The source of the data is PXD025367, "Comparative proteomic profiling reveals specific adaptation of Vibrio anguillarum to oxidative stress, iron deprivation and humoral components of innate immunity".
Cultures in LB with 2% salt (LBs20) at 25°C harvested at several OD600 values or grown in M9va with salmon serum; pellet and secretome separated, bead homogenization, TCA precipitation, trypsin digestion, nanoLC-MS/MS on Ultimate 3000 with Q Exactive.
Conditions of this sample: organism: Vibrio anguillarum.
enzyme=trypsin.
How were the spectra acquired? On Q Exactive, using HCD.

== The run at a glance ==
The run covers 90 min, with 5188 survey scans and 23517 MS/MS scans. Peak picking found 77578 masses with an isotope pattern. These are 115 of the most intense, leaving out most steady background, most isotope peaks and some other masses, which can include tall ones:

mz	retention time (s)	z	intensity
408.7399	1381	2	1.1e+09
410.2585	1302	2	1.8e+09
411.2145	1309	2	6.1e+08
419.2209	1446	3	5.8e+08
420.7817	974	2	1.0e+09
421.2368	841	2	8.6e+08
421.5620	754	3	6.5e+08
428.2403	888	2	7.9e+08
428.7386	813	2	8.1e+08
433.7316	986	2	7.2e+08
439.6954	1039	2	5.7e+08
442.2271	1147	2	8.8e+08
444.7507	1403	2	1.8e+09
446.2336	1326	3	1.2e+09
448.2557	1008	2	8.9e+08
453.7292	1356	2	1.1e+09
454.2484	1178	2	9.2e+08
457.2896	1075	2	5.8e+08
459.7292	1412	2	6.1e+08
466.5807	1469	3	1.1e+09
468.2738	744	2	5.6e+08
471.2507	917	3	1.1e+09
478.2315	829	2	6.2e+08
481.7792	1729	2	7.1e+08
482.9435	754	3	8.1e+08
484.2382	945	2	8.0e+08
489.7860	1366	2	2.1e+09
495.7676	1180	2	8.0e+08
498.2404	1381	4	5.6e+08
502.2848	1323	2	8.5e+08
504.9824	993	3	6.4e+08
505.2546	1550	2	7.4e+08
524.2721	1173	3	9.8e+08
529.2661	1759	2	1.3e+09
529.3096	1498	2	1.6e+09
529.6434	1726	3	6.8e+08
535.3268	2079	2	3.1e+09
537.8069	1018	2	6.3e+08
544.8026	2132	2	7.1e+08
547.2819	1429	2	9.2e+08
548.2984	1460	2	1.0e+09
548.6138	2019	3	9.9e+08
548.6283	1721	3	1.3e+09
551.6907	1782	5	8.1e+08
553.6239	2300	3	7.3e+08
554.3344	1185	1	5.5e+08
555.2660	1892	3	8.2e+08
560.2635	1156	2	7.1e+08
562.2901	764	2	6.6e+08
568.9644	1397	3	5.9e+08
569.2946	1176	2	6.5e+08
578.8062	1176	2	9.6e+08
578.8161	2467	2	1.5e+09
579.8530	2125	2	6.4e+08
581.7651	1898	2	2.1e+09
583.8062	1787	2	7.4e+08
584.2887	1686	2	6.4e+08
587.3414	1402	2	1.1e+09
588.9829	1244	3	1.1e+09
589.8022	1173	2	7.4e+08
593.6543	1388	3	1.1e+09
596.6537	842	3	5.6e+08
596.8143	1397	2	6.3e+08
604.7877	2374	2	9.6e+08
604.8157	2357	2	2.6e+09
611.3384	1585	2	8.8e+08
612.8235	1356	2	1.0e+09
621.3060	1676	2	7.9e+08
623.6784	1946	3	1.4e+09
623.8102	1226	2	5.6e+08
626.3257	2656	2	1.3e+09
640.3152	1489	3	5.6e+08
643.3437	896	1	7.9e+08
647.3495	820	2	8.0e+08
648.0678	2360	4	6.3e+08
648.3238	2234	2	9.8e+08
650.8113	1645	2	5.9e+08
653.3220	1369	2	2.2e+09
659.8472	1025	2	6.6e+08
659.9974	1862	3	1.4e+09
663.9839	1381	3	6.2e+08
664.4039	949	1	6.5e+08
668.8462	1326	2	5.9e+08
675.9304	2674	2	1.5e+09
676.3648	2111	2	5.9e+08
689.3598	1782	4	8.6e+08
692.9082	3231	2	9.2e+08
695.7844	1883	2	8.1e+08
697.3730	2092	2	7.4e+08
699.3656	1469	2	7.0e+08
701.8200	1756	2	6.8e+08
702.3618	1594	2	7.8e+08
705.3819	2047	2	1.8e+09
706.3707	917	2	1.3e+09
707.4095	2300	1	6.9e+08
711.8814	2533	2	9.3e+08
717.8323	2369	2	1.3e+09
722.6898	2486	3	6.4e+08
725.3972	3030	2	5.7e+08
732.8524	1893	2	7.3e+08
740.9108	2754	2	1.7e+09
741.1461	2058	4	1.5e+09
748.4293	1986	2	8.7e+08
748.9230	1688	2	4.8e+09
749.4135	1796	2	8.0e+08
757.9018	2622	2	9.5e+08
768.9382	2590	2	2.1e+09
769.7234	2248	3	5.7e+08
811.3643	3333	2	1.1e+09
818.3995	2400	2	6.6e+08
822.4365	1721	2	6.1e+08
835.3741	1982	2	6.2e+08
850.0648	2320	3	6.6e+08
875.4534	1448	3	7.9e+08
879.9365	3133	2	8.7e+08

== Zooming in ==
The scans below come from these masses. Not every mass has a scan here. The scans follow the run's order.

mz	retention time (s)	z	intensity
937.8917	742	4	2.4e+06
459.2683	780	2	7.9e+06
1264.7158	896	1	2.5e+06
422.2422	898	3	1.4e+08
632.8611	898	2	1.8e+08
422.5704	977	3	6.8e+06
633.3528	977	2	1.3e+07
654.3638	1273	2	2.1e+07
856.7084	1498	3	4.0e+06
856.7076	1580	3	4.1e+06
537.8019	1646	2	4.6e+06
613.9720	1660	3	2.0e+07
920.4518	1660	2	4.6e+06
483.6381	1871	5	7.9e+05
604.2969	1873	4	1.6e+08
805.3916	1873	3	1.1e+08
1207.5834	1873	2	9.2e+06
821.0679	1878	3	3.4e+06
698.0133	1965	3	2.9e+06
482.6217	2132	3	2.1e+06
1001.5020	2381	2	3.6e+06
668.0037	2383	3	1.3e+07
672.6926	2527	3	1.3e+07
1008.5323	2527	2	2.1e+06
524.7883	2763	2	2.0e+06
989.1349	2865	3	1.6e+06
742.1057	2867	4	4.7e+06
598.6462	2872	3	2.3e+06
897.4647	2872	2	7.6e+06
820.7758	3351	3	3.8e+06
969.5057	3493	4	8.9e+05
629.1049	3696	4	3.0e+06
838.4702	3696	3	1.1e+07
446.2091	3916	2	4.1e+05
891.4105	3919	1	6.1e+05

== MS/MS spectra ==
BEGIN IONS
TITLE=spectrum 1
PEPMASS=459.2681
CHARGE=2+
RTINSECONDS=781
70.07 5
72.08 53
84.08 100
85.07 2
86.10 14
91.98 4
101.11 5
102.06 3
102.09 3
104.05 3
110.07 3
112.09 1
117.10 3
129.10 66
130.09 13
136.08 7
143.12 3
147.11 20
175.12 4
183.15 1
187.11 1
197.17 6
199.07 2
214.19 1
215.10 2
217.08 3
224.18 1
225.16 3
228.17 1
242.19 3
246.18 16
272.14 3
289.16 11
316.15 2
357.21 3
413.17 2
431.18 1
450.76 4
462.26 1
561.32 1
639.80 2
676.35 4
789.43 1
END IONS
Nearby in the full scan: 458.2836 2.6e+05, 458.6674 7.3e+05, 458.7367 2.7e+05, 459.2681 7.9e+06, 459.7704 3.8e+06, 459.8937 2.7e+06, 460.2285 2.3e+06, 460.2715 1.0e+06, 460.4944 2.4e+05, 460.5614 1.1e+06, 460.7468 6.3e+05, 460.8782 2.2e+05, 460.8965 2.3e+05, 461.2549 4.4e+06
Ion assignments: y(1) +K 147.11, y(2) +V 246.18, y(4) +SE 462.26, y(5) +V 561.32, y(6) +D 676.35, y(7) +L 789.43, b(2) +KL 242.19, b(3) +D 357.21, y(1)-H2O 129.10, y(1)-NH3 130.09, y(2)-H2O 228.17, b(2)-H2O 224.18, b(2)-NH3 225.16, a(1) 101.11, a(2) 214.19, precursor-NH3++ 450.76, VSE internal 316.15, DVSE internal 431.18, imm. V 72.08, imm. K-NH3 84.08, imm. L/I 86.10, imm. E 102.06
What it could be:
- KLDVSEVK | confident, 99%

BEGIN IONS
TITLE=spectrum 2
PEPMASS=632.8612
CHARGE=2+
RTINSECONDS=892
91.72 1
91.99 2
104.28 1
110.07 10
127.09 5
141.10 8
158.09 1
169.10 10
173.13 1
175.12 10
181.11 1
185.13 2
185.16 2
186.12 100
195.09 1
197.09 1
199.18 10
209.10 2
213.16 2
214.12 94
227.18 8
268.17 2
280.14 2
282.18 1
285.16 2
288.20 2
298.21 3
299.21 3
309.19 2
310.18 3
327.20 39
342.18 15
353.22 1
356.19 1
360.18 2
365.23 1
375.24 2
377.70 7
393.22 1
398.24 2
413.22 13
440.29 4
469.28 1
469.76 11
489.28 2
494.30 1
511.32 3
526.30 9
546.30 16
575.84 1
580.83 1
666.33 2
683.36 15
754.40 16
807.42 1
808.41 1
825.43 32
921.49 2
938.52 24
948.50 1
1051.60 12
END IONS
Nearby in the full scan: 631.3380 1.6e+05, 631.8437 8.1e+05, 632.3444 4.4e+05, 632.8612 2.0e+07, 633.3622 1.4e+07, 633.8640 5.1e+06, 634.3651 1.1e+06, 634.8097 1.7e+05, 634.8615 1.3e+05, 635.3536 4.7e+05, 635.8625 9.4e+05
Ion assignments: y(1) +R 175.12, y(2) +L 288.20, y(3) +S 375.24, y(4) +N 489.28, y(5) +G 546.30, y(6) +H 683.36, y(6)++ 342.18, y(7) +A 754.40, y(7)++ 377.70, y(8) +A 825.43, y(8)++ 413.22, y(9) +I 938.52, y(9)++ 469.76, y(10) +I 1051.60, y(10)++ 526.30, y(11)++ +V 575.84, b(2) +NV 214.12, b(3) +I 327.20, b(4) +I 440.29, b(5) +A 511.32, y(1)-NH3 158.09, y(6)-NH3 666.33, y(8)-H2O 807.42, y(8)-NH3 808.41, y(9)-NH3 921.49, b(2)-NH3 197.09, b(3)-H2O 309.19, b(3)-NH3 310.18, b(5)-NH3 494.30, a(2) 186.12, a(3) 299.21, AH-CO internal 181.11, IA internal 185.13, VI-CO internal 185.16, HG internal 195.09, II-CO internal 199.18, AH internal 209.10, VI internal 213.16, II internal 227.18, AAH internal 280.14, IIA internal 298.21, IAAH internal 393.22, imm. H 110.07
What it could be:
- NVIIAAHGNSLR | confident, 99%

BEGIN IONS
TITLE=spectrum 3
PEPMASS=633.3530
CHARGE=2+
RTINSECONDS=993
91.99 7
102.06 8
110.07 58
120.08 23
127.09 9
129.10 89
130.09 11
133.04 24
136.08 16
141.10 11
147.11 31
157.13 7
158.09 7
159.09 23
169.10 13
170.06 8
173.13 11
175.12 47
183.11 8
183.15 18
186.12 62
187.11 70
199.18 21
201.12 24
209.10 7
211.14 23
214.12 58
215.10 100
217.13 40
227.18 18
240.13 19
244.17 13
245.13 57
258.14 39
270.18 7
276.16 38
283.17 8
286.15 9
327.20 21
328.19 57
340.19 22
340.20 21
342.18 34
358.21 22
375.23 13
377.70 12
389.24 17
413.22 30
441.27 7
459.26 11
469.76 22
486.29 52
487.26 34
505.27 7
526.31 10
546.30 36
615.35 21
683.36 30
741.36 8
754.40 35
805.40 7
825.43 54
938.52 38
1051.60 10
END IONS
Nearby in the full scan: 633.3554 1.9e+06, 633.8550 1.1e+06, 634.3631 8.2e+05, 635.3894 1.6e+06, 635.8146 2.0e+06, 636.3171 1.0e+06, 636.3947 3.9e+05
Relative to scan 2, this peptide measures about 0.98 Da heavier. Recurring here: scan 2's y(7), y(7)++, y(8), y(8)++, y(9), y(9)++, y(10) and y(10)++. Shifted by that mass: that scan's b(2) to 215.10, b(3) to 328.19, b(4) to 441.27.
Ion assignments: y(1) +R 175.12, y(3) +SL 375.23, y(5) +GN 546.30, y(6) +H 683.36, y(6)++ 342.18, y(7) +A 754.40, y(7)++ 377.70, y(8) +A 825.43, y(8)++ 413.22, y(9) +I 938.52, y(9)++ 469.76, y(10) +I 1051.60, y(10)++ 526.31, b(2) +N[+0.9840]V 215.10, b(3) +I 328.19, b(4) +I 441.27, y(1)-NH3 158.09, a(2) 187.11, SL-CO internal 173.13, SL-H2O internal 183.11, II-CO internal 199.18, SL internal 201.12, AH internal 209.10, II internal 227.18, imm. H 110.07
What it could be:
- N[+0.9840]VIIAAHGNSLR | confident, 98%

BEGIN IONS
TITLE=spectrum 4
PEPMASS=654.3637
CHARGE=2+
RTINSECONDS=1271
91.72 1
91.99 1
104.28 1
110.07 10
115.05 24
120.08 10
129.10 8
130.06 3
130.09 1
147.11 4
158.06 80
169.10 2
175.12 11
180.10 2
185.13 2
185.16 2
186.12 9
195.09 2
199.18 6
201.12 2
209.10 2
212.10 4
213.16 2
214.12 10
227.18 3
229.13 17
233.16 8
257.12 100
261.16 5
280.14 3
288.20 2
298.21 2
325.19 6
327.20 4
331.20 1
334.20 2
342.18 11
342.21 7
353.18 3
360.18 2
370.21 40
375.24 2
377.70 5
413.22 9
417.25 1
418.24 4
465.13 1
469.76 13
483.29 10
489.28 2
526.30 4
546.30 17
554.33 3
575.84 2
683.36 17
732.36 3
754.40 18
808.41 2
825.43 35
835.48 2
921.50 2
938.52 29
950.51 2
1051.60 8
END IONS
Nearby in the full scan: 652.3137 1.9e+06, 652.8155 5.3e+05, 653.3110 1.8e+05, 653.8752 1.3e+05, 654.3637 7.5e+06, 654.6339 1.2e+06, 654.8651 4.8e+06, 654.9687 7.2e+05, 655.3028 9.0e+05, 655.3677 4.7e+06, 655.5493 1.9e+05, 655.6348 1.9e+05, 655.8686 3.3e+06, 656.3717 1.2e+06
Relative to scan 2, this peptide measures about 43.00 Da heavier. Recurring here: scan 2's y(7)++, y(8), y(8)++, y(9), y(9)++, y(10), y(10)++ and y(11)++. Moved by the same mass: that scan's b(2) to 257.12, b(3) to 370.21, b(4) to 483.29, b(5) to 554.33.
Ion assignments: y(1) +R 175.12, y(2) +L 288.20, y(3) +S 375.24, y(4) +N 489.28, y(5) +G 546.30, y(6) +H 683.36, y(6)++ 342.18, y(7) +A 754.40, y(7)++ 377.70, y(8) +A 825.43, y(8)++ 413.22, y(9) +I 938.52, y(9)++ 469.76, y(10) +I 1051.60, y(10)++ 526.30, y(11)++ +V 575.84, b(1) +[+43.0058]-N 158.06, b(2) +V 257.12, b(3) +I 370.21, b(4) +I 483.29, b(5) +A 554.33, y(8)-NH3 808.41, y(9)-NH3 921.50, b(3)-NH3 353.18, a(1) 130.06, a(2) 229.13, a(3) 342.21, IA internal 185.13, VI-CO internal 185.16, HG internal 195.09, II-CO internal 199.18, SL internal 201.12, AH internal 209.10, VI internal 213.16, II internal 227.18, AAH internal 280.14, IIA internal 298.21, imm. H 110.07
What it could be:
- [+43.0058]-NVIIAAHGNSLR | probable, 90%

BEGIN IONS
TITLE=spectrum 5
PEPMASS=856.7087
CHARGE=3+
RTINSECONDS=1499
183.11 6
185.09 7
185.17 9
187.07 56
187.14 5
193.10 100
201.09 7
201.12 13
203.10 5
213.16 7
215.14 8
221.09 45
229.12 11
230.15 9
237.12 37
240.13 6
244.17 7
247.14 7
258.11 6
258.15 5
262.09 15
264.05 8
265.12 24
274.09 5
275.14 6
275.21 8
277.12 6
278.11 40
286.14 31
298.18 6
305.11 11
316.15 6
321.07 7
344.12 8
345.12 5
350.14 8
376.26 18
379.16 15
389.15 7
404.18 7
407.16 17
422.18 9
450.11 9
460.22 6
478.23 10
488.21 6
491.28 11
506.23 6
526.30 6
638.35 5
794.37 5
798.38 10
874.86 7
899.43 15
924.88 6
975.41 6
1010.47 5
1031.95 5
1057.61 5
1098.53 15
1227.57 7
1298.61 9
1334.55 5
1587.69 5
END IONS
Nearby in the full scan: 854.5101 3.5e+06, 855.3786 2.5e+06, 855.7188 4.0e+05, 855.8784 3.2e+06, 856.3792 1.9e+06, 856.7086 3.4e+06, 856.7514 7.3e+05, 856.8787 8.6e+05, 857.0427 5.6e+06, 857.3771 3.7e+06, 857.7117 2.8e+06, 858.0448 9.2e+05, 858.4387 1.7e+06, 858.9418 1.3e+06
Ion assignments: y(2) +KK 275.21, y(3) +T 376.26, y(4) +D 491.28, y(5) +F 638.35, y(6) +C[+57.0215] 798.38, y(7) +T 899.43, y(9) +AQ 1098.53, y(10) +E 1227.57, y(11) +A 1298.61, b(2) +YG 221.09, b(3) +E 350.14, y(8)-NH3 1010.47, a(2) 193.10, GEA internal 258.11, GEV internal 286.14
What it could be:
- YGEVLTTC[+57.0215]C[+57.0215]GEAEAQTC[+57.0215]FDTKK | confident, 99%

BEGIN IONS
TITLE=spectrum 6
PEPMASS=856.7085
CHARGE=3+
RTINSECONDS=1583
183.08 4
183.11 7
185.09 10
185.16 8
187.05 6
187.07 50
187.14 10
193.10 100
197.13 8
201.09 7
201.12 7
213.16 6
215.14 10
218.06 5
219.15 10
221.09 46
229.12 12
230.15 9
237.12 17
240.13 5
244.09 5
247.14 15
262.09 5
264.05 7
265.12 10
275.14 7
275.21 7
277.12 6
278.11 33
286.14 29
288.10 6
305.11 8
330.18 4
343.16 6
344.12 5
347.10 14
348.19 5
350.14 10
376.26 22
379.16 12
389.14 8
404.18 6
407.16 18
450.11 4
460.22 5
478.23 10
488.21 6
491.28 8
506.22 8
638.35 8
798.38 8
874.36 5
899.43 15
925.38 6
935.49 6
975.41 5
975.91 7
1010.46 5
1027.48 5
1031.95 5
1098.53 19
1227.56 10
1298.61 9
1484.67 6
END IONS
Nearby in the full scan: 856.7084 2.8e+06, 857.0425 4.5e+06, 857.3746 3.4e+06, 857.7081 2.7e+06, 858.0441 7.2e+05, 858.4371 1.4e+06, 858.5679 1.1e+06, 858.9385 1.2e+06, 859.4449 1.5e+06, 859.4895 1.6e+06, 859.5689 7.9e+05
The same precursor as scan 5. The peaks in common include that scan's y(3), y(4), y(5), y(6), y(7), y(9), y(10) and y(11).
Ion assignments: y(2) +KK 275.21, y(3) +T 376.26, y(4) +D 491.28, y(5) +F 638.35, y(6) +C[+57.0215] 798.38, y(7) +T 899.43, y(8) +Q 1027.48, y(9) +A 1098.53, y(10) +E 1227.56, y(11) +A 1298.61, y(13) +GE 1484.67, b(2) +YG 221.09, b(3) +E 350.14, y(8)-NH3 1010.46, a(2) 193.10, GEV internal 286.14, C[+57.0215]GE internal 347.10
What it could be:
- YGEVLTTC[+57.0215]C[+57.0215]GEAEAQTC[+57.0215]FDTKK | confident, 99%

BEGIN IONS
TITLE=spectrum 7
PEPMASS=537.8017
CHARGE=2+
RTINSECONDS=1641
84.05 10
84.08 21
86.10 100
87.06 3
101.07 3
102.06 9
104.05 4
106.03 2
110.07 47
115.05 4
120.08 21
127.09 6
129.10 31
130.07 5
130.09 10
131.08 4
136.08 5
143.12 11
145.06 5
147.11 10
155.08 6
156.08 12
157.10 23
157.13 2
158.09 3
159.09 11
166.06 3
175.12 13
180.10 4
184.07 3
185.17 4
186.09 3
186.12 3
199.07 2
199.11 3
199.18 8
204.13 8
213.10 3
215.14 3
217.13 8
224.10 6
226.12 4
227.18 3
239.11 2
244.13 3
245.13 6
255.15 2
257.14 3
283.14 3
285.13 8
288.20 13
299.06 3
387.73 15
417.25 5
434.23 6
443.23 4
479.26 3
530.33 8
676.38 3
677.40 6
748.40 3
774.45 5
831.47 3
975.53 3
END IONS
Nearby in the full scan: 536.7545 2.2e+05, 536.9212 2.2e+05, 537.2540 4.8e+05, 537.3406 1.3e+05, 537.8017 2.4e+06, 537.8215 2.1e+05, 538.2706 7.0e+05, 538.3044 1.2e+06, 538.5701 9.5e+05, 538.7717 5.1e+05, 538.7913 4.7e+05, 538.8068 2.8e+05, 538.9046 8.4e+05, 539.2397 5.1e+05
Ion assignments: y(1) +R 175.12, y(2) +L 288.20, y(3) +E 417.25, y(4) +L 530.33, y(5) +F 677.40, y(6) +P 774.45, y(6)++ 387.73, y(7) +G 831.47, y(9) +GS 975.53, b(2) +VG 157.10, b(3) +S 244.13, y(1)-NH3 158.09, y(9)-H2O++ 479.26, b(3)-H2O 226.12, b(4)-H2O 283.14, a(2) 129.10, GP-CO internal 127.09, GS internal 145.06, GP internal 155.08, PF-CO internal 217.13, PF internal 245.13, imm. E-H2O 84.05, imm. L/I 86.10, imm. E 102.06, imm. F 120.08
What it could be:
- VGSGPFLELR | confident, 99%

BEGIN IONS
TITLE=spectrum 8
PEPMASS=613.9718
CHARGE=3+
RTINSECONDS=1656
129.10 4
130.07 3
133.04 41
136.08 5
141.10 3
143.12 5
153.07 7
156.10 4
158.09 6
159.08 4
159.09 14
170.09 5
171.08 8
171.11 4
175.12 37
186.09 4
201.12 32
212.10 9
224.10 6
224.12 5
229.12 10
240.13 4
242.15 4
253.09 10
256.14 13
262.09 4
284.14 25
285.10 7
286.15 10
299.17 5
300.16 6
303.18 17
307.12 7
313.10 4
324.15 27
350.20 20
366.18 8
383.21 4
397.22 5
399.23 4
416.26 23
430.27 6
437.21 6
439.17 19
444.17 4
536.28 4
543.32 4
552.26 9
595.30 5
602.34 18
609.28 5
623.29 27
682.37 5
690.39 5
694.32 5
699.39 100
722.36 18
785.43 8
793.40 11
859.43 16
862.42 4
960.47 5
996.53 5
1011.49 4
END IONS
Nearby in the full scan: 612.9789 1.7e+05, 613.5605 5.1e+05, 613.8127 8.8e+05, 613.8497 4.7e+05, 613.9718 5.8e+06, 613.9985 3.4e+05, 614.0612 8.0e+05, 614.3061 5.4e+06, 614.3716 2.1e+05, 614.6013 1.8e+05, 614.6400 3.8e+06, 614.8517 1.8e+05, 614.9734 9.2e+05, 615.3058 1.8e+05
Ion assignments: y(1) +R 175.12, y(2) +Q 303.18, y(3) +I 416.26, y(4) +W 602.34, y(5) +P 699.39, y(5)++ 350.20, y(6) +C[+57.0215] 859.43, y(7) +T 960.47, b(2) +WH 324.15, b(3) +D 439.17, b(4) +I 552.26, b(5) +A 623.29, b(6) +V 722.36, b(7) +A 793.40, y(1)-NH3 158.09, y(2)-NH3 286.15, y(3)-NH3 399.23, y(5)-NH3 682.37, b(8)-H2O 862.42, a(5) 595.30, AV-CO internal 143.12, AS internal 159.08, AV internal 171.11, DI-CO internal 201.12, DI internal 229.12, IQ internal 242.15, HD internal 253.09, PW-CO internal 256.14, TC[+57.0215] internal 262.09, PW internal 284.14, DIA internal 300.16, HDI internal 366.18, PWI internal 397.22, HDIA internal 437.21, C[+57.0215]PW internal 444.17, imm. C(cam) 133.04, imm. W 159.09
What it could be:
- WHDIAVASTC[+57.0215]PWIQR | confident, 99%

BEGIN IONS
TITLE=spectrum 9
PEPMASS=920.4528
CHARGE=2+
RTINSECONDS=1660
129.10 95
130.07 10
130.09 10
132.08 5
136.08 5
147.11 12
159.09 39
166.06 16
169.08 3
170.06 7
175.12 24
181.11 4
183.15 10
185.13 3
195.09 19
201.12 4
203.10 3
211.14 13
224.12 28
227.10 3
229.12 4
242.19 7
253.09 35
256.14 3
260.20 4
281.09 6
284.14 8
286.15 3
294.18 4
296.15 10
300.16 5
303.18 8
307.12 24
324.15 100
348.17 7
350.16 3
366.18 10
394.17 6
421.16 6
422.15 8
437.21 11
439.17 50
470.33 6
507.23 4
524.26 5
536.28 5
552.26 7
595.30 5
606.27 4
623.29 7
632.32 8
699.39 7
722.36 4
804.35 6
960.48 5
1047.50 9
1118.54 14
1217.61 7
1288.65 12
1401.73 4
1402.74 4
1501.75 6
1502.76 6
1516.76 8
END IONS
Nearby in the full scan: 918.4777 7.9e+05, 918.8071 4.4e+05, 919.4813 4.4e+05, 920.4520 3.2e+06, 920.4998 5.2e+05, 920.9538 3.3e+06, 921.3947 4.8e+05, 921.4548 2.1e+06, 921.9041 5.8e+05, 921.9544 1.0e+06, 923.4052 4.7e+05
The same neutral mass as scan 8, in a different charge state and at about the same time. Shared peaks include scan 8's b(3), b(4), b(5), b(6), y(1), y(2), y(5) and y(7).
Ion assignments: y(1) +R 175.12, y(2) +Q 303.18, y(5) +PWI 699.39, y(7) +TC[+57.0215] 960.48, y(8) +S 1047.50, y(8)++ 524.26, y(9) +A 1118.54, y(10) +V 1217.61, y(11) +A 1288.65, y(12) +I 1401.73, y(13) +D 1516.76, b(2) +WH 324.15, b(3) +D 439.17, b(4) +I 552.26, b(5) +A 623.29, b(6) +V 722.36, y(2)-NH3 286.15, b(3)-H2O 421.16, a(2) 296.15, a(5) 595.30, IA internal 185.13, DI-CO internal 201.12, DI internal 229.12, HD internal 253.09, PW-CO internal 256.14, PW internal 284.14, DIA internal 300.16, HDI internal 366.18, HDIA internal 437.21, imm. W 159.09, y(12) isotope 1402.74
What it could be:
- WHDIAVASTC[+57.0215]PWIQR | confident, 99%

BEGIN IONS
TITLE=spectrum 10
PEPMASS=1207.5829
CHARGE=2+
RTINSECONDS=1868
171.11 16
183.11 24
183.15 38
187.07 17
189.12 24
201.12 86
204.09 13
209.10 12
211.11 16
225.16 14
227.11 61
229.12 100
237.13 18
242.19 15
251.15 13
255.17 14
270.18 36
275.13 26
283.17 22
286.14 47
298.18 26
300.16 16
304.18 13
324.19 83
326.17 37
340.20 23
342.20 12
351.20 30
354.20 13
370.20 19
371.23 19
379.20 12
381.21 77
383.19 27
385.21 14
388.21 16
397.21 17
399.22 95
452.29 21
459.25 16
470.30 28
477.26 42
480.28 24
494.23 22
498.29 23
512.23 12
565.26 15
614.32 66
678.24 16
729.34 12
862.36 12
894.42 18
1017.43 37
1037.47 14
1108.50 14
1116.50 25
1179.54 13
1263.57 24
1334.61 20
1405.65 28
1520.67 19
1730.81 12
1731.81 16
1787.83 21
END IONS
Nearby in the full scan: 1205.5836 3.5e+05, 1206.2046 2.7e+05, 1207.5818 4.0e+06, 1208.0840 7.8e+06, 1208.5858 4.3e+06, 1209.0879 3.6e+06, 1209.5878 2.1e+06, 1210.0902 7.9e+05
Ion assignments: y(2) +AH 227.11, y(3) +I 340.20, y(4) +H 477.26, y(5) +H 614.32, y(6) +D 729.34, y(8) +C[+57.0215]Q 1017.43, y(9) +V 1116.50, y(10) +F 1263.57, y(11) +A 1334.61, y(12) +A 1405.65, y(13) +D 1520.67, y(15) +PI 1730.81, y(16) +G 1787.83, y(16)++ 894.42, b(2) +EV 229.12, b(3) +L 342.20, b(4) +G 399.22, b(5) +V 498.29, y(2)-H2O 209.10, y(4)-H2O 459.25, b(2)-H2O 211.11, b(3)-H2O 324.19, b(4)-H2O 381.21, b(5)-H2O 480.28, a(2) 201.12, a(4) 371.23, a(5) 470.30, LG internal 171.11, EG internal 187.07, HI internal 251.15, VLG internal 270.18, HH internal 275.13, GVE internal 286.14, IDA internal 300.16, PID internal 326.17, VEGP internal 383.19, HHI internal 388.21, EGPI internal 397.21, y(15) isotope 1731.81
What it could be:
- EVLGVEGPIDAAFVC[+57.0215]QDHHIAH | confident, 99%

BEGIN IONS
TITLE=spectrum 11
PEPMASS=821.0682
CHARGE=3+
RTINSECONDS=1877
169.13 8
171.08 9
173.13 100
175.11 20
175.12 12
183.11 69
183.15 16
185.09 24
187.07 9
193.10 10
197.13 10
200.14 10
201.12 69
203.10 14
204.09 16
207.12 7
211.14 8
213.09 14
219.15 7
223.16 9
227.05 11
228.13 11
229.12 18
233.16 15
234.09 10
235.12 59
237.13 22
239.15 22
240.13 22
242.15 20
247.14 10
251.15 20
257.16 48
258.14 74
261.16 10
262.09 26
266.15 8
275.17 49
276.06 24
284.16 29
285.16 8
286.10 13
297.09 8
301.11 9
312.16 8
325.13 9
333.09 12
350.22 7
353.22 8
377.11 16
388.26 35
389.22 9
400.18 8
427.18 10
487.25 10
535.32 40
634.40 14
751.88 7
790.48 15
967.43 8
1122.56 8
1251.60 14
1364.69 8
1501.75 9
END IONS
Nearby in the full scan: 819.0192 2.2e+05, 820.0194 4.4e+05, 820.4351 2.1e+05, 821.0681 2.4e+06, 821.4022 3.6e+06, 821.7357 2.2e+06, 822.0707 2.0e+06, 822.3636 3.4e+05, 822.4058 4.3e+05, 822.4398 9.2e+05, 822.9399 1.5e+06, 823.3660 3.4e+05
Ion assignments: y(2) +QK 275.17, y(3) +L 388.26, y(4) +F 535.32, y(5) +V 634.40, y(7) +GV 790.48, y(10) +C[+57.0215]GD 1122.56, y(11) +E 1251.60, y(12) +L 1364.69, y(13) +H 1501.75, b(2) +VT 201.12, y(2)-H2O 257.16, y(2)-NH3 258.14, b(2)-H2O 183.11, b(3)-H2O 284.16, a(2) 173.13, TT-CO internal 175.11, TT-H2O internal 185.09, TT internal 203.10, VF-CO internal 219.15, HL-CO internal 223.16, AGV internal 228.13, FL-CO internal 233.16, TC[+57.0215]-CO internal 234.09, VH internal 237.13, LQ internal 242.15, VF internal 247.14, HL internal 251.15, FL internal 261.16, TC[+57.0215] internal 262.09, C[+57.0215]D internal 276.06, GAGV internal 285.16, DGAG internal 301.11, C[+57.0215]DG internal 333.09, VHL internal 350.22, TC[+57.0215]D internal 377.11, FLQ internal 389.22
What it could be:
- VTTC[+57.0215]DGAGVVHLEC[+57.0215]GDGVVFLQK | probable, 90%

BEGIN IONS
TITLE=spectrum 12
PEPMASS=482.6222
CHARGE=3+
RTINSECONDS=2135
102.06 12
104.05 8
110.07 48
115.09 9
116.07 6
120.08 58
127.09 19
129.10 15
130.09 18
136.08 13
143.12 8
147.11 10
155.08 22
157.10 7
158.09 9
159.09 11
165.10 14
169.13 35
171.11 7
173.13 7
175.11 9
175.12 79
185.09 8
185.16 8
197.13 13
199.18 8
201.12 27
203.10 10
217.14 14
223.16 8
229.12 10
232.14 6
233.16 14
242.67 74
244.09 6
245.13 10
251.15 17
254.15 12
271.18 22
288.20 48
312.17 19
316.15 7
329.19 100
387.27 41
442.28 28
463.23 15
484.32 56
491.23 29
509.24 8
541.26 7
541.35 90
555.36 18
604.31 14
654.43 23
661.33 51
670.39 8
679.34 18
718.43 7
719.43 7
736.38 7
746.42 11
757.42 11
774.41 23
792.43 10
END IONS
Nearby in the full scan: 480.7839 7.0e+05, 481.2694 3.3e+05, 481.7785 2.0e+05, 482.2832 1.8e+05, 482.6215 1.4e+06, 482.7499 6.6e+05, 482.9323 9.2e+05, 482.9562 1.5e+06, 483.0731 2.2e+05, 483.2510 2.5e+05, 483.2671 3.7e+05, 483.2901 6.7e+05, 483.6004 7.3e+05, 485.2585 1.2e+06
Ion assignments: y(1) +R 175.12, y(2) +I 288.20, y(3) +V 387.27, y(4) +P 484.32, y(4)++ 242.67, y(5) +G 541.35, y(5)++ 271.18, y(6) +L 654.43, b(4) 509.24, b(6) +LG 679.34, b(7) +I 792.43, y(1)-NH3 158.09, b(4)-H2O 491.23, b(5)-H2O 604.31, b(6)-H2O 661.33, b(7)-H2O 774.41, a(1) 102.06, GP-CO internal 127.09, LG-CO internal 143.12, GP internal 155.08, PV-CO internal 169.13, LG internal 171.11, PV internal 197.13, LH-CO internal 223.16, LH internal 251.15, GPV internal 254.15, imm. H 110.07
What it could be:
- EELHLGILGPVIR | confident, 99%

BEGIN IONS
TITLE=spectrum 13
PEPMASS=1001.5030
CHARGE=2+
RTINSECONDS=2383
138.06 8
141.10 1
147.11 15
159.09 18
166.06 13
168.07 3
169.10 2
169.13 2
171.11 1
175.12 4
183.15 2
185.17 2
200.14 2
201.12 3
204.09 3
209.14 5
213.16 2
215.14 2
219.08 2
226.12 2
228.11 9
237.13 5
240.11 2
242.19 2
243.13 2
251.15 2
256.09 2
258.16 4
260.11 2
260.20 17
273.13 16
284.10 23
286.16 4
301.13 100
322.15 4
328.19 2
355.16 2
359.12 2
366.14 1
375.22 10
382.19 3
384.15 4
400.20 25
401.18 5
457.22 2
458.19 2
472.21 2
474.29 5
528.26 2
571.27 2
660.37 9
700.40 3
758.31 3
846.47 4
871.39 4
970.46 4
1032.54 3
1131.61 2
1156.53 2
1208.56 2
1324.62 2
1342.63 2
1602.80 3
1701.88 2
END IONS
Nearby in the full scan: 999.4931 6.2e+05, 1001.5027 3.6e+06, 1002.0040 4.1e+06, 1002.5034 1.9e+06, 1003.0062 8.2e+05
Ion assignments: y(1) +K 147.11, y(2) +I 260.20, y(3) +D 375.22, y(4) +V 474.29, y(5) +W 660.37, y(7) +SV 846.47, y(9) +AD 1032.54, y(10) +V 1131.61, y(15) 1602.80, y(16) +V 1701.88, b(2) +YH 301.13, b(3) +V 400.20, b(4) +G 457.22, b(5) +A 528.26, b(7) +DD 758.31, b(8) +L 871.39, b(9) +V 970.46, b(11) +AD 1156.53, b(13) +SV 1342.63, y(2)-H2O 242.19, b(3)-H2O 382.19, b(13)-H2O 1324.62, a(2) 273.13, VA internal 171.11, LV-CO internal 185.17, HV-CO internal 209.14, LV internal 213.16, HV internal 237.13, VW-CO internal 258.16, VW internal 286.16, DLV internal 328.19, GADD internal 359.12, WVD internal 401.18, imm. W 159.09
What it could be:
- YHVGADDLVADSVWVDIK | confident, 99%

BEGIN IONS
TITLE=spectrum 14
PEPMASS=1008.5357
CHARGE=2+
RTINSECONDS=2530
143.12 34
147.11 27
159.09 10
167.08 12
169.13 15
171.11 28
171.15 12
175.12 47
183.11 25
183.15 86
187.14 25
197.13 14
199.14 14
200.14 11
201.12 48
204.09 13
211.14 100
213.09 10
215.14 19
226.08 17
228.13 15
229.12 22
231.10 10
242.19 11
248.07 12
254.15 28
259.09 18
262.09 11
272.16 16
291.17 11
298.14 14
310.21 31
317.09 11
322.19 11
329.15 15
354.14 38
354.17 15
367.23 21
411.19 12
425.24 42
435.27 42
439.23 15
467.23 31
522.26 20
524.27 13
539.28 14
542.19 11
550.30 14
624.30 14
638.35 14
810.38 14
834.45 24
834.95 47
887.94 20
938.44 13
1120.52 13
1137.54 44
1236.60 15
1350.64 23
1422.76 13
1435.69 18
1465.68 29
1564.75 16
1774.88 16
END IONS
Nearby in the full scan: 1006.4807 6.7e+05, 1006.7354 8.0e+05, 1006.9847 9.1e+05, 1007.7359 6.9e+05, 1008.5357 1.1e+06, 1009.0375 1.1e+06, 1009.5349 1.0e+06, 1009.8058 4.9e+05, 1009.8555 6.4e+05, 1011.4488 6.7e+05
Ion assignments: y(1) +R 175.12, y(2) +F 322.19, y(3) +L 435.27, y(4) +D 550.30, y(6) +ME 810.38, y(7) +Q 938.44, y(9) +QA 1137.54, y(10) +V 1236.60, y(11) +N 1350.64, y(12) +D 1465.68, y(13) +V 1564.75, y(15) +PL 1774.88, y(15)++ 887.94, b(2) +LK 242.19, y(9)-NH3 1120.52, PLV internal 310.21, VDN internal 329.15, PLVD internal 425.24, PLVDN internal 539.28, PLVDNV internal 638.35
What it could be:
- LKPLVDNVQAQMEDLFR | confident, 99%

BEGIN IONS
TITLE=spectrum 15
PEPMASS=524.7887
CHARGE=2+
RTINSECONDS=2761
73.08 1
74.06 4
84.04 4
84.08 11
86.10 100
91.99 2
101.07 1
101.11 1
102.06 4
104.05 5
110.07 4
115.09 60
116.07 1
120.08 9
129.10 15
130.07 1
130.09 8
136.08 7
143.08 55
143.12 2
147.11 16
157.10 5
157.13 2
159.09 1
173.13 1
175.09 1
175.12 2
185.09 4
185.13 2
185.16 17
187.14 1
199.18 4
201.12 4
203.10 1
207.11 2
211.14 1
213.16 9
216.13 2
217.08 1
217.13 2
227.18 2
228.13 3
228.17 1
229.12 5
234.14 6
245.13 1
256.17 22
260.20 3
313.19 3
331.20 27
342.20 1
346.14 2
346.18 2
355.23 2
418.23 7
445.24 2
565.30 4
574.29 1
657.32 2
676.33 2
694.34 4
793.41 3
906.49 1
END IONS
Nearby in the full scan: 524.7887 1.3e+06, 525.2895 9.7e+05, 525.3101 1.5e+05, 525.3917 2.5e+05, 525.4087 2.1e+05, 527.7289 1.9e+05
Ion assignments: y(1) +K 147.11, y(2) +S 234.14, y(3) +P 331.20, y(4) +S 418.23, y(5) +F 565.30, y(6) +E 694.34, y(7) +V 793.41, y(8) +L 906.49, b(1) +[+43.0058]-V 143.08, b(2) +L 256.17, b(3) +V 355.23, y(1)-H2O 129.10, y(1)-NH3 130.09, y(2)-H2O 216.13, y(3)-H2O 313.19, y(6)-H2O 676.33, a(1) 115.09, a(2) 228.17, SP-CO internal 157.10, SP internal 185.09, LV-CO internal 185.16, VE-CO internal 201.12, LV internal 213.16, VE internal 229.12, LVE internal 342.20, imm. E-H2O 84.04, imm. K-NH3 84.08, imm. L/I 86.10, imm. K 101.11, imm. E 102.06, imm. F 120.08
What it could be:
- [+43.0058]-VLVEFSPSK | probable, 90%

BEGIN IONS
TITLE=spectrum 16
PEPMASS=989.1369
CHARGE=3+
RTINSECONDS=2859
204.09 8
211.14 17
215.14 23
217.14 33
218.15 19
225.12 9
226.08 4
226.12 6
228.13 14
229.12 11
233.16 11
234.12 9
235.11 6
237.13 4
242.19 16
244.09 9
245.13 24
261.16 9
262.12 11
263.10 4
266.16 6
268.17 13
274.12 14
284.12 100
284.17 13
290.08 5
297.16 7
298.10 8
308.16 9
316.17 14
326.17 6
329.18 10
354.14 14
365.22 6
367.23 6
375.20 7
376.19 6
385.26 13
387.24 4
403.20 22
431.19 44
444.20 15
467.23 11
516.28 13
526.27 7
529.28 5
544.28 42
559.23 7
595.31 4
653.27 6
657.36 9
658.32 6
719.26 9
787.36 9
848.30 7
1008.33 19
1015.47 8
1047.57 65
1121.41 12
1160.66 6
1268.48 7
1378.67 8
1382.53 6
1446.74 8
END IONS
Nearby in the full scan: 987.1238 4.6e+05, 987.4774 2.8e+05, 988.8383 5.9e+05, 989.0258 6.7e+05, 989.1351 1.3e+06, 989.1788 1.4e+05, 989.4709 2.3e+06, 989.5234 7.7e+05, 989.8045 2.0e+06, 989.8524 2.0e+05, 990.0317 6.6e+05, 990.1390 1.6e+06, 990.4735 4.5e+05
Ion assignments: y(2) +HK 284.17, y(3) +C[+57.0215] 444.20, y(4) +D 559.23, y(5) +C[+57.0215] 719.26, y(6) +E 848.30, y(7) +C[+57.0215] 1008.33, y(8) +I 1121.41, y(9) +F 1268.48, y(10) +N 1382.53, b(2) +IK 242.19, y(2)-H2O 266.16, b(4)-NH3++ 218.15
What it could be:
- IKPLGFNEEVEITLNFIC[+57.0215]EC[+57.0215]DC[+57.0215]HK | probable, 90%

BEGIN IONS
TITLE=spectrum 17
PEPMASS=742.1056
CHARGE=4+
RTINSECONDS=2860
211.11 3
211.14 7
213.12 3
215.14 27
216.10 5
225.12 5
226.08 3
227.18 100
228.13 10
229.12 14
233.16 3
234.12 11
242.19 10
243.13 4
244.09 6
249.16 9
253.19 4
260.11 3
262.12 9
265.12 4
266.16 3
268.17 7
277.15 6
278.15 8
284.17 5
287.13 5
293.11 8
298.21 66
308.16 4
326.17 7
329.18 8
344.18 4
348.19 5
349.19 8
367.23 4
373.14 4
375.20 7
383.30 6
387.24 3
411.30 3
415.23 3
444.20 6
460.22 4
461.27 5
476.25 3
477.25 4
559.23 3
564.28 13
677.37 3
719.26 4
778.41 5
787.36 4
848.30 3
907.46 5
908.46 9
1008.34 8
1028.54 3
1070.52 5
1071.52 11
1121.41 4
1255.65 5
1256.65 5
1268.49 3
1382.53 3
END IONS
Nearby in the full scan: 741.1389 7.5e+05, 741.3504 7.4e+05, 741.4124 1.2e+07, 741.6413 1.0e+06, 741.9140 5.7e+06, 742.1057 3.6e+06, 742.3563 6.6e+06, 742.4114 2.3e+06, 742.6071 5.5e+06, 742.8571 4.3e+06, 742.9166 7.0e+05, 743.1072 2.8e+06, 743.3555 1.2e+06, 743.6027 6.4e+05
The same neutral mass as scan 16, in a different charge state and at about the same time. Shared peaks include that scan's y(3), y(4), y(5), y(6), y(7), y(8), y(9) and y(10).
Ion assignments: y(2) +HK 284.17, y(3) +C[+57.0215] 444.20, y(4) +D 559.23, y(5) +C[+57.0215] 719.26, y(6) +E 848.30, y(7) +C[+57.0215] 1008.34, y(8) +I 1121.41, y(9) +F 1268.49, y(10) +N 1382.53, b(2) +IK 242.19, b(9) 1028.54, b(11) +VE 1256.65, y(2)-H2O 266.16
What it could be:
- IKPLGFNEEVEITLNFIC[+57.0215]EC[+57.0215]DC[+57.0215]HK | probable, 90%
Another precursor seems to contribute: LLALYETISQAMK (2+, m/z 740.91): b(2) 227.18, y(2) 278.15, b(3) 298.21, y(3) 349.19, b(4) 411.30, y(4) 477.25, y(5) 564.28, y(6) 677.37, y(7) 778.41, y(8) 907.46, y(9) 1070.52

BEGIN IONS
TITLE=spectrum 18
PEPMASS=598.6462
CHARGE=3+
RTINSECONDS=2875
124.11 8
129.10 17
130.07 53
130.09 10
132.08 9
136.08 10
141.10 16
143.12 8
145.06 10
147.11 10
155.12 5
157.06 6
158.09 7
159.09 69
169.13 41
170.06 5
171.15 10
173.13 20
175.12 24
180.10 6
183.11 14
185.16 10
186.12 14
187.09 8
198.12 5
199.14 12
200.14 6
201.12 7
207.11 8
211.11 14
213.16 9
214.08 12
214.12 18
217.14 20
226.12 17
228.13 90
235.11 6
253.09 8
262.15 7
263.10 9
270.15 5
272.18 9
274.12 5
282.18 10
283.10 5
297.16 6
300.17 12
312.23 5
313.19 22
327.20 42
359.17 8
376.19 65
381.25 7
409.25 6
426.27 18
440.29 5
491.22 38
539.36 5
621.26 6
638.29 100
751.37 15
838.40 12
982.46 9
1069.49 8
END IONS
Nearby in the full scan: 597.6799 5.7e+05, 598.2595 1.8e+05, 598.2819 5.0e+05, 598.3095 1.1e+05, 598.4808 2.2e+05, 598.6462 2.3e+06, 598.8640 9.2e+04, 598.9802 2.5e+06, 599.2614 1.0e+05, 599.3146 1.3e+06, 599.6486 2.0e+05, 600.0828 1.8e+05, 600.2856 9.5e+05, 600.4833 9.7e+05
Ion assignments: y(1) +R 175.12, y(2) +S 262.15, y(3) +N 376.19, y(4) +D 491.22, y(5) +F 638.29, y(6) +I 751.37, y(7) +S 838.40, y(9) +GS 982.46, y(10) +S 1069.49, b(2) +IN 228.13, b(3) +V 327.20, b(4) +V 426.27, b(5) +L 539.36, y(1)-NH3 158.09, y(3)-NH3 359.17, y(5)-NH3 621.26, b(2)-NH3 211.11, b(4)-NH3 409.25, a(2) 200.14, SG internal 145.06, VV-CO internal 171.15, SI-CO internal 173.13, SI-H2O internal 183.11, VL-CO internal 185.16, NV-CO internal 186.12, VV internal 199.14, SI internal 201.12, VL internal 213.16, NV internal 214.12, FD-CO internal 235.11, FD internal 263.10, LW-CO internal 272.18, WS internal 274.12, LW internal 300.17, VVL internal 312.23, NVV internal 313.19, imm. W 159.09
What it could be:
- INVVLWSGSSIFDNSR | confident, 99%

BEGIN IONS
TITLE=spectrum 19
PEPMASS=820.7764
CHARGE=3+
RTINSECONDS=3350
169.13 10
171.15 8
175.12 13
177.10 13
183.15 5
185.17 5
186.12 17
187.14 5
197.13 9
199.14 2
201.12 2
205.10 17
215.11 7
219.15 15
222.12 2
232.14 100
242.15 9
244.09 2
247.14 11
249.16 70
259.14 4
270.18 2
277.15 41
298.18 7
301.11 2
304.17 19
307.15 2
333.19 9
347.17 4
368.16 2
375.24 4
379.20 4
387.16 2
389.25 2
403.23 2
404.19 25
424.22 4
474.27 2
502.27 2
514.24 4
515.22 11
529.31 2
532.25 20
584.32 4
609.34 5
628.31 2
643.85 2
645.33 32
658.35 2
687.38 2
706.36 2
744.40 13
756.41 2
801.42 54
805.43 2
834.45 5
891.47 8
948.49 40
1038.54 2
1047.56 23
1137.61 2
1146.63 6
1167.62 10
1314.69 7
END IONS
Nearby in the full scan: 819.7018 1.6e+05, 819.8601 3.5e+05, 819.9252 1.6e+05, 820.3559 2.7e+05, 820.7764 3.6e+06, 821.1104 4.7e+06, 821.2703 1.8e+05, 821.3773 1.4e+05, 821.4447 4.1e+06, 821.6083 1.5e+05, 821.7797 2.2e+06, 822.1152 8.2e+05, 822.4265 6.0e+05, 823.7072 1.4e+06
Ion assignments: y(1) +R 175.12, y(2) +G 232.14, y(3) +D 347.17, y(4) +G 404.19, y(5) +Q 532.25, y(6) +I 645.33, y(7) +V 744.40, y(8) +G 801.42, y(9) +F 948.49, y(10) +V 1047.56, y(11) +V 1146.63, b(2) +YL 277.15, b(3) +F 424.22, b(5) +GK 609.34, b(7)++ +PV 403.23, b(11) 1167.62, b(11)++ 584.32, b(12) +F 1314.69, y(2)-NH3 215.11, y(4)-NH3 387.16, y(5)-H2O 514.24, y(5)-NH3 515.22, y(6)-NH3 628.31, b(2)-H2O 259.14, a(2) 249.16, PV-CO internal 169.13, VV-CO internal 171.15, FG-CO internal 177.10, GK internal 186.12, PV internal 197.13, VV internal 199.14, VT internal 201.12, FG internal 205.10, FV-CO internal 219.15, IQ internal 242.15, FV internal 247.14, GVI internal 270.18, PVT internal 298.18, QGD internal 301.11, GFV internal 304.17, FGK internal 333.19, PVTGF internal 502.27
What it could be:
- YLFGKPVTGFGFVVFGVIQGDGR | confident, 99%

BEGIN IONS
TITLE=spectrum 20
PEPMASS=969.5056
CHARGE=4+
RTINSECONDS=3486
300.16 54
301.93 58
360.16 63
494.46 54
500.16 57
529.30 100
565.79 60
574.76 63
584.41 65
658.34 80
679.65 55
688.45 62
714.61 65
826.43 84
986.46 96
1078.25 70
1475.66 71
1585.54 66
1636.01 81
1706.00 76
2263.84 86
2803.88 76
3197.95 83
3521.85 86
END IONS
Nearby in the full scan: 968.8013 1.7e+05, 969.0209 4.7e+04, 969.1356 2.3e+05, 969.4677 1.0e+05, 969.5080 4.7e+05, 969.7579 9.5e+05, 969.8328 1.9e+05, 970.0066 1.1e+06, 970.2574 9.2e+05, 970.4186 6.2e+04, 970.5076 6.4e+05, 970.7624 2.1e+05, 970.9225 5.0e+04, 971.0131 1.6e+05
Ion assignments: y(5) 529.30, y(6) +E 658.34, y(8) +PA 826.43, y(9) +C[+57.0215] 986.46, VEA internal 300.16
What it could be:
- GRIDTIVQTLLVEAEGTQETVSHNALLC[+57.0215]PAEGPVEK | possible, 60%

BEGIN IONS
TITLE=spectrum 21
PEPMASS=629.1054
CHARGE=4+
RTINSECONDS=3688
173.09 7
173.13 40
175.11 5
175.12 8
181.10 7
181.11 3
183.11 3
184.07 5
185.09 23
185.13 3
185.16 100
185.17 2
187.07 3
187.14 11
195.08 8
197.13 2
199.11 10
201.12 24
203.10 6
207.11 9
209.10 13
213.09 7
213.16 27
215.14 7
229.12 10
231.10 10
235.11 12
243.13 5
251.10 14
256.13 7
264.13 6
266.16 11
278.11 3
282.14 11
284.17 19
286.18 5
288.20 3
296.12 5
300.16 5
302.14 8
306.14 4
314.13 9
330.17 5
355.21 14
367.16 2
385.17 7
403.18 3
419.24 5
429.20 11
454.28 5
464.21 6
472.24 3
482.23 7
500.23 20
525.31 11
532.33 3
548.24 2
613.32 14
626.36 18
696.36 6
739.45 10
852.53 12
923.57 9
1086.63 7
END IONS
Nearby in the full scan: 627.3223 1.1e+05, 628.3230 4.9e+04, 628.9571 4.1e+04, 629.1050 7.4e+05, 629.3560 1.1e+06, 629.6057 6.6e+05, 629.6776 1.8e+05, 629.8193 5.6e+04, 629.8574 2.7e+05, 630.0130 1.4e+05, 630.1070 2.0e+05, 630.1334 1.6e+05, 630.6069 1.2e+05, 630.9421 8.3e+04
Ion assignments: y(2) +HK 284.17, y(3) +A 355.21, y(4) +V 454.28, y(5) +A 525.31, y(6) +T 626.36, y(7) +L 739.45, y(8) +L 852.53, y(9) +A 923.57, y(10) +Y 1086.63, b(2) +LV 213.16, y(2)-H2O 266.16, a(2) 185.16, PTT-H2O internal 282.14, AIT internal 286.18, PTT internal 300.16, TEA internal 302.14, AYA internal 306.14, TVE internal 330.17, TTEA internal 403.18, PTTE internal 429.20, PTTEA internal 500.23, PTTEAI internal 613.32
What it could be:
- LVPTTEAITVETTAYALLTAVAHK | probable, 90%

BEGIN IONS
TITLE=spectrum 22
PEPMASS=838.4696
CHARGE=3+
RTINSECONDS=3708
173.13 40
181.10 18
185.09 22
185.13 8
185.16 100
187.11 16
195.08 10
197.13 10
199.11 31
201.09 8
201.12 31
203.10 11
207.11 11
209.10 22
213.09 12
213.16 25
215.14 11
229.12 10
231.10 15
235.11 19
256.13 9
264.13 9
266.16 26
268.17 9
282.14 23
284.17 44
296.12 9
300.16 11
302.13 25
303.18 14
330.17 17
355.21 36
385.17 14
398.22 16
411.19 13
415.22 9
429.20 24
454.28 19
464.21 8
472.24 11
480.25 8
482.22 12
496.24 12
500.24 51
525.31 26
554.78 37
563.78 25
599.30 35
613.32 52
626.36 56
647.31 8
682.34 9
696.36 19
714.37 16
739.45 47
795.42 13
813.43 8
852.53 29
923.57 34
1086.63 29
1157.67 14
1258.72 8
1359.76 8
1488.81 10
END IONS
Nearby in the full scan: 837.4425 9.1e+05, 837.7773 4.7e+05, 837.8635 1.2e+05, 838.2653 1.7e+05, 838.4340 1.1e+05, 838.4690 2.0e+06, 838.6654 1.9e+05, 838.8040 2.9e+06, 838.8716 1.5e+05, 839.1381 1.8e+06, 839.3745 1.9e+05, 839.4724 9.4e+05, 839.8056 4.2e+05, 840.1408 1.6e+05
The same neutral mass as scan 21, at another charge and at about the same time. Shared peaks include scan 21's y(3), y(4), y(5), y(6), y(7), y(8), y(9) and y(10).
Ion assignments: y(2) +HK 284.17, y(3) +A 355.21, y(4) +V 454.28, y(5) +A 525.31, y(6) +T 626.36, y(7) +L 739.45, y(8) +L 852.53, y(9) +A 923.57, y(10) +Y 1086.63, y(11) +A 1157.67, y(12) +T 1258.72, y(13) +T 1359.76, y(14) +E 1488.81, b(2) +LV 213.16, y(2)-H2O 266.16, a(2) 185.16, PTT-H2O internal 282.14, PTT internal 300.16, TEA internal 302.13, TVE internal 330.17, TEAI internal 415.22, PTTE internal 429.20, PTTEA internal 500.24, PTTEAI internal 613.32
What it could be:
- LVPTTEAITVETTAYALLTAVAHK | confident, 98%

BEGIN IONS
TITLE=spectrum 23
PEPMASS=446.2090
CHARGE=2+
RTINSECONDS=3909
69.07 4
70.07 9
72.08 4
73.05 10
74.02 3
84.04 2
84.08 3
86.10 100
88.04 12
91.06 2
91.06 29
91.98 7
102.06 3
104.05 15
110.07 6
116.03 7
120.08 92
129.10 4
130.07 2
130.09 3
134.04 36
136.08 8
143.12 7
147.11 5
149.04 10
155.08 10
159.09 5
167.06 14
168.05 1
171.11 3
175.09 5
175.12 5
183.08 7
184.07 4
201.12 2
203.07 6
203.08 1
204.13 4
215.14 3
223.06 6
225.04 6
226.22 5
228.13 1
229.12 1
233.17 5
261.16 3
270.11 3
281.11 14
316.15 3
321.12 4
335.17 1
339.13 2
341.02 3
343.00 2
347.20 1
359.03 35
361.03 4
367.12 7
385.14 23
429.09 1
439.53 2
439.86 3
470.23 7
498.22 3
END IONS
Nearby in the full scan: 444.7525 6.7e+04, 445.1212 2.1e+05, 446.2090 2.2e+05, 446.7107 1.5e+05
Ion assignments: y(1) +D 134.04, y(2) +F 281.11, b(2) +[-17.0265]-QA 183.08, b(3) +S 270.11, b(4) +D 385.14, b(5) +I 498.22, y(1)-H2O 116.03, b(4)-H2O 367.12, a(1) 84.04, a(2) 155.08, a(5) 470.23, DI-CO internal 201.12, SD internal 203.07, DI internal 229.12, IF-CO internal 233.17, IF internal 261.16, SDI internal 316.15, imm. L/I 86.10, imm. D 88.04, imm. F 120.08
What it could be:
- [-17.0265]-QASDIIFD | confident, 98%

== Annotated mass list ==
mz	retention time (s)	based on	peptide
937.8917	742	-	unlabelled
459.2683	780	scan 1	KLDVSEVK
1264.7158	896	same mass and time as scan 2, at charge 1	NVIIAAHGNSLR
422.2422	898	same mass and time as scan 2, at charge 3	NVIIAAHGNSLR
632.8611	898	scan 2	NVIIAAHGNSLR
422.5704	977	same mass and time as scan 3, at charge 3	N[+0.9840]VIIAAHGNSLR
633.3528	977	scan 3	N[+0.9840]VIIAAHGNSLR
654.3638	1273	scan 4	[+43.0058]-NVIIAAHGNSLR
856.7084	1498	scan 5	YGEVLTTC[+57.0215]C[+57.0215]GEAEAQTC[+57.0215]FDTKK
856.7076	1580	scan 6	YGEVLTTC[+57.0215]C[+57.0215]GEAEAQTC[+57.0215]FDTKK
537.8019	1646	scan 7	VGSGPFLELR
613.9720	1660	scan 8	WHDIAVASTC[+57.0215]PWIQR
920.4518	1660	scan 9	WHDIAVASTC[+57.0215]PWIQR
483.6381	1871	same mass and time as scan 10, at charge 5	EVLGVEGPIDAAFVC[+57.0215]QDHHIAH
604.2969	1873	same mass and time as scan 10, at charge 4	EVLGVEGPIDAAFVC[+57.0215]QDHHIAH
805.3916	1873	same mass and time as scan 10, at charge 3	EVLGVEGPIDAAFVC[+57.0215]QDHHIAH
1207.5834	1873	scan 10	EVLGVEGPIDAAFVC[+57.0215]QDHHIAH
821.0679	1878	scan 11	VTTC[+57.0215]DGAGVVHLEC[+57.0215]GDGVVFLQK
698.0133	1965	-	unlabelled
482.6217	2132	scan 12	EELHLGILGPVIR
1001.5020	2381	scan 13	YHVGADDLVADSVWVDIK
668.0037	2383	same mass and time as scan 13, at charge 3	YHVGADDLVADSVWVDIK
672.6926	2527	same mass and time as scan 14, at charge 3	LKPLVDNVQAQMEDLFR
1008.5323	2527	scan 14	LKPLVDNVQAQMEDLFR
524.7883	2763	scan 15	[+43.0058]-VLVEFSPSK
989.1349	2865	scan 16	IKPLGFNEEVEITLNFIC[+57.0215]EC[+57.0215]DC[+57.0215]HK
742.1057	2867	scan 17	IKPLGFNEEVEITLNFIC[+57.0215]EC[+57.0215]DC[+57.0215]HK
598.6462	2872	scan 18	INVVLWSGSSIFDNSR
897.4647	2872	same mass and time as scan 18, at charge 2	INVVLWSGSSIFDNSR
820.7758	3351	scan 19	YLFGKPVTGFGFVVFGVIQGDGR
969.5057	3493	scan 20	GRIDTIVQTLLVEAEGTQETVSHNALLC[+57.0215]PAEGPVEK (uncertain)
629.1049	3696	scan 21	LVPTTEAITVETTAYALLTAVAHK
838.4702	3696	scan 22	LVPTTEAITVETTAYALLTAVAHK
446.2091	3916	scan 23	[-17.0265]-QASDIIFD
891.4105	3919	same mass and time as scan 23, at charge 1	[-17.0265]-QASDIIFD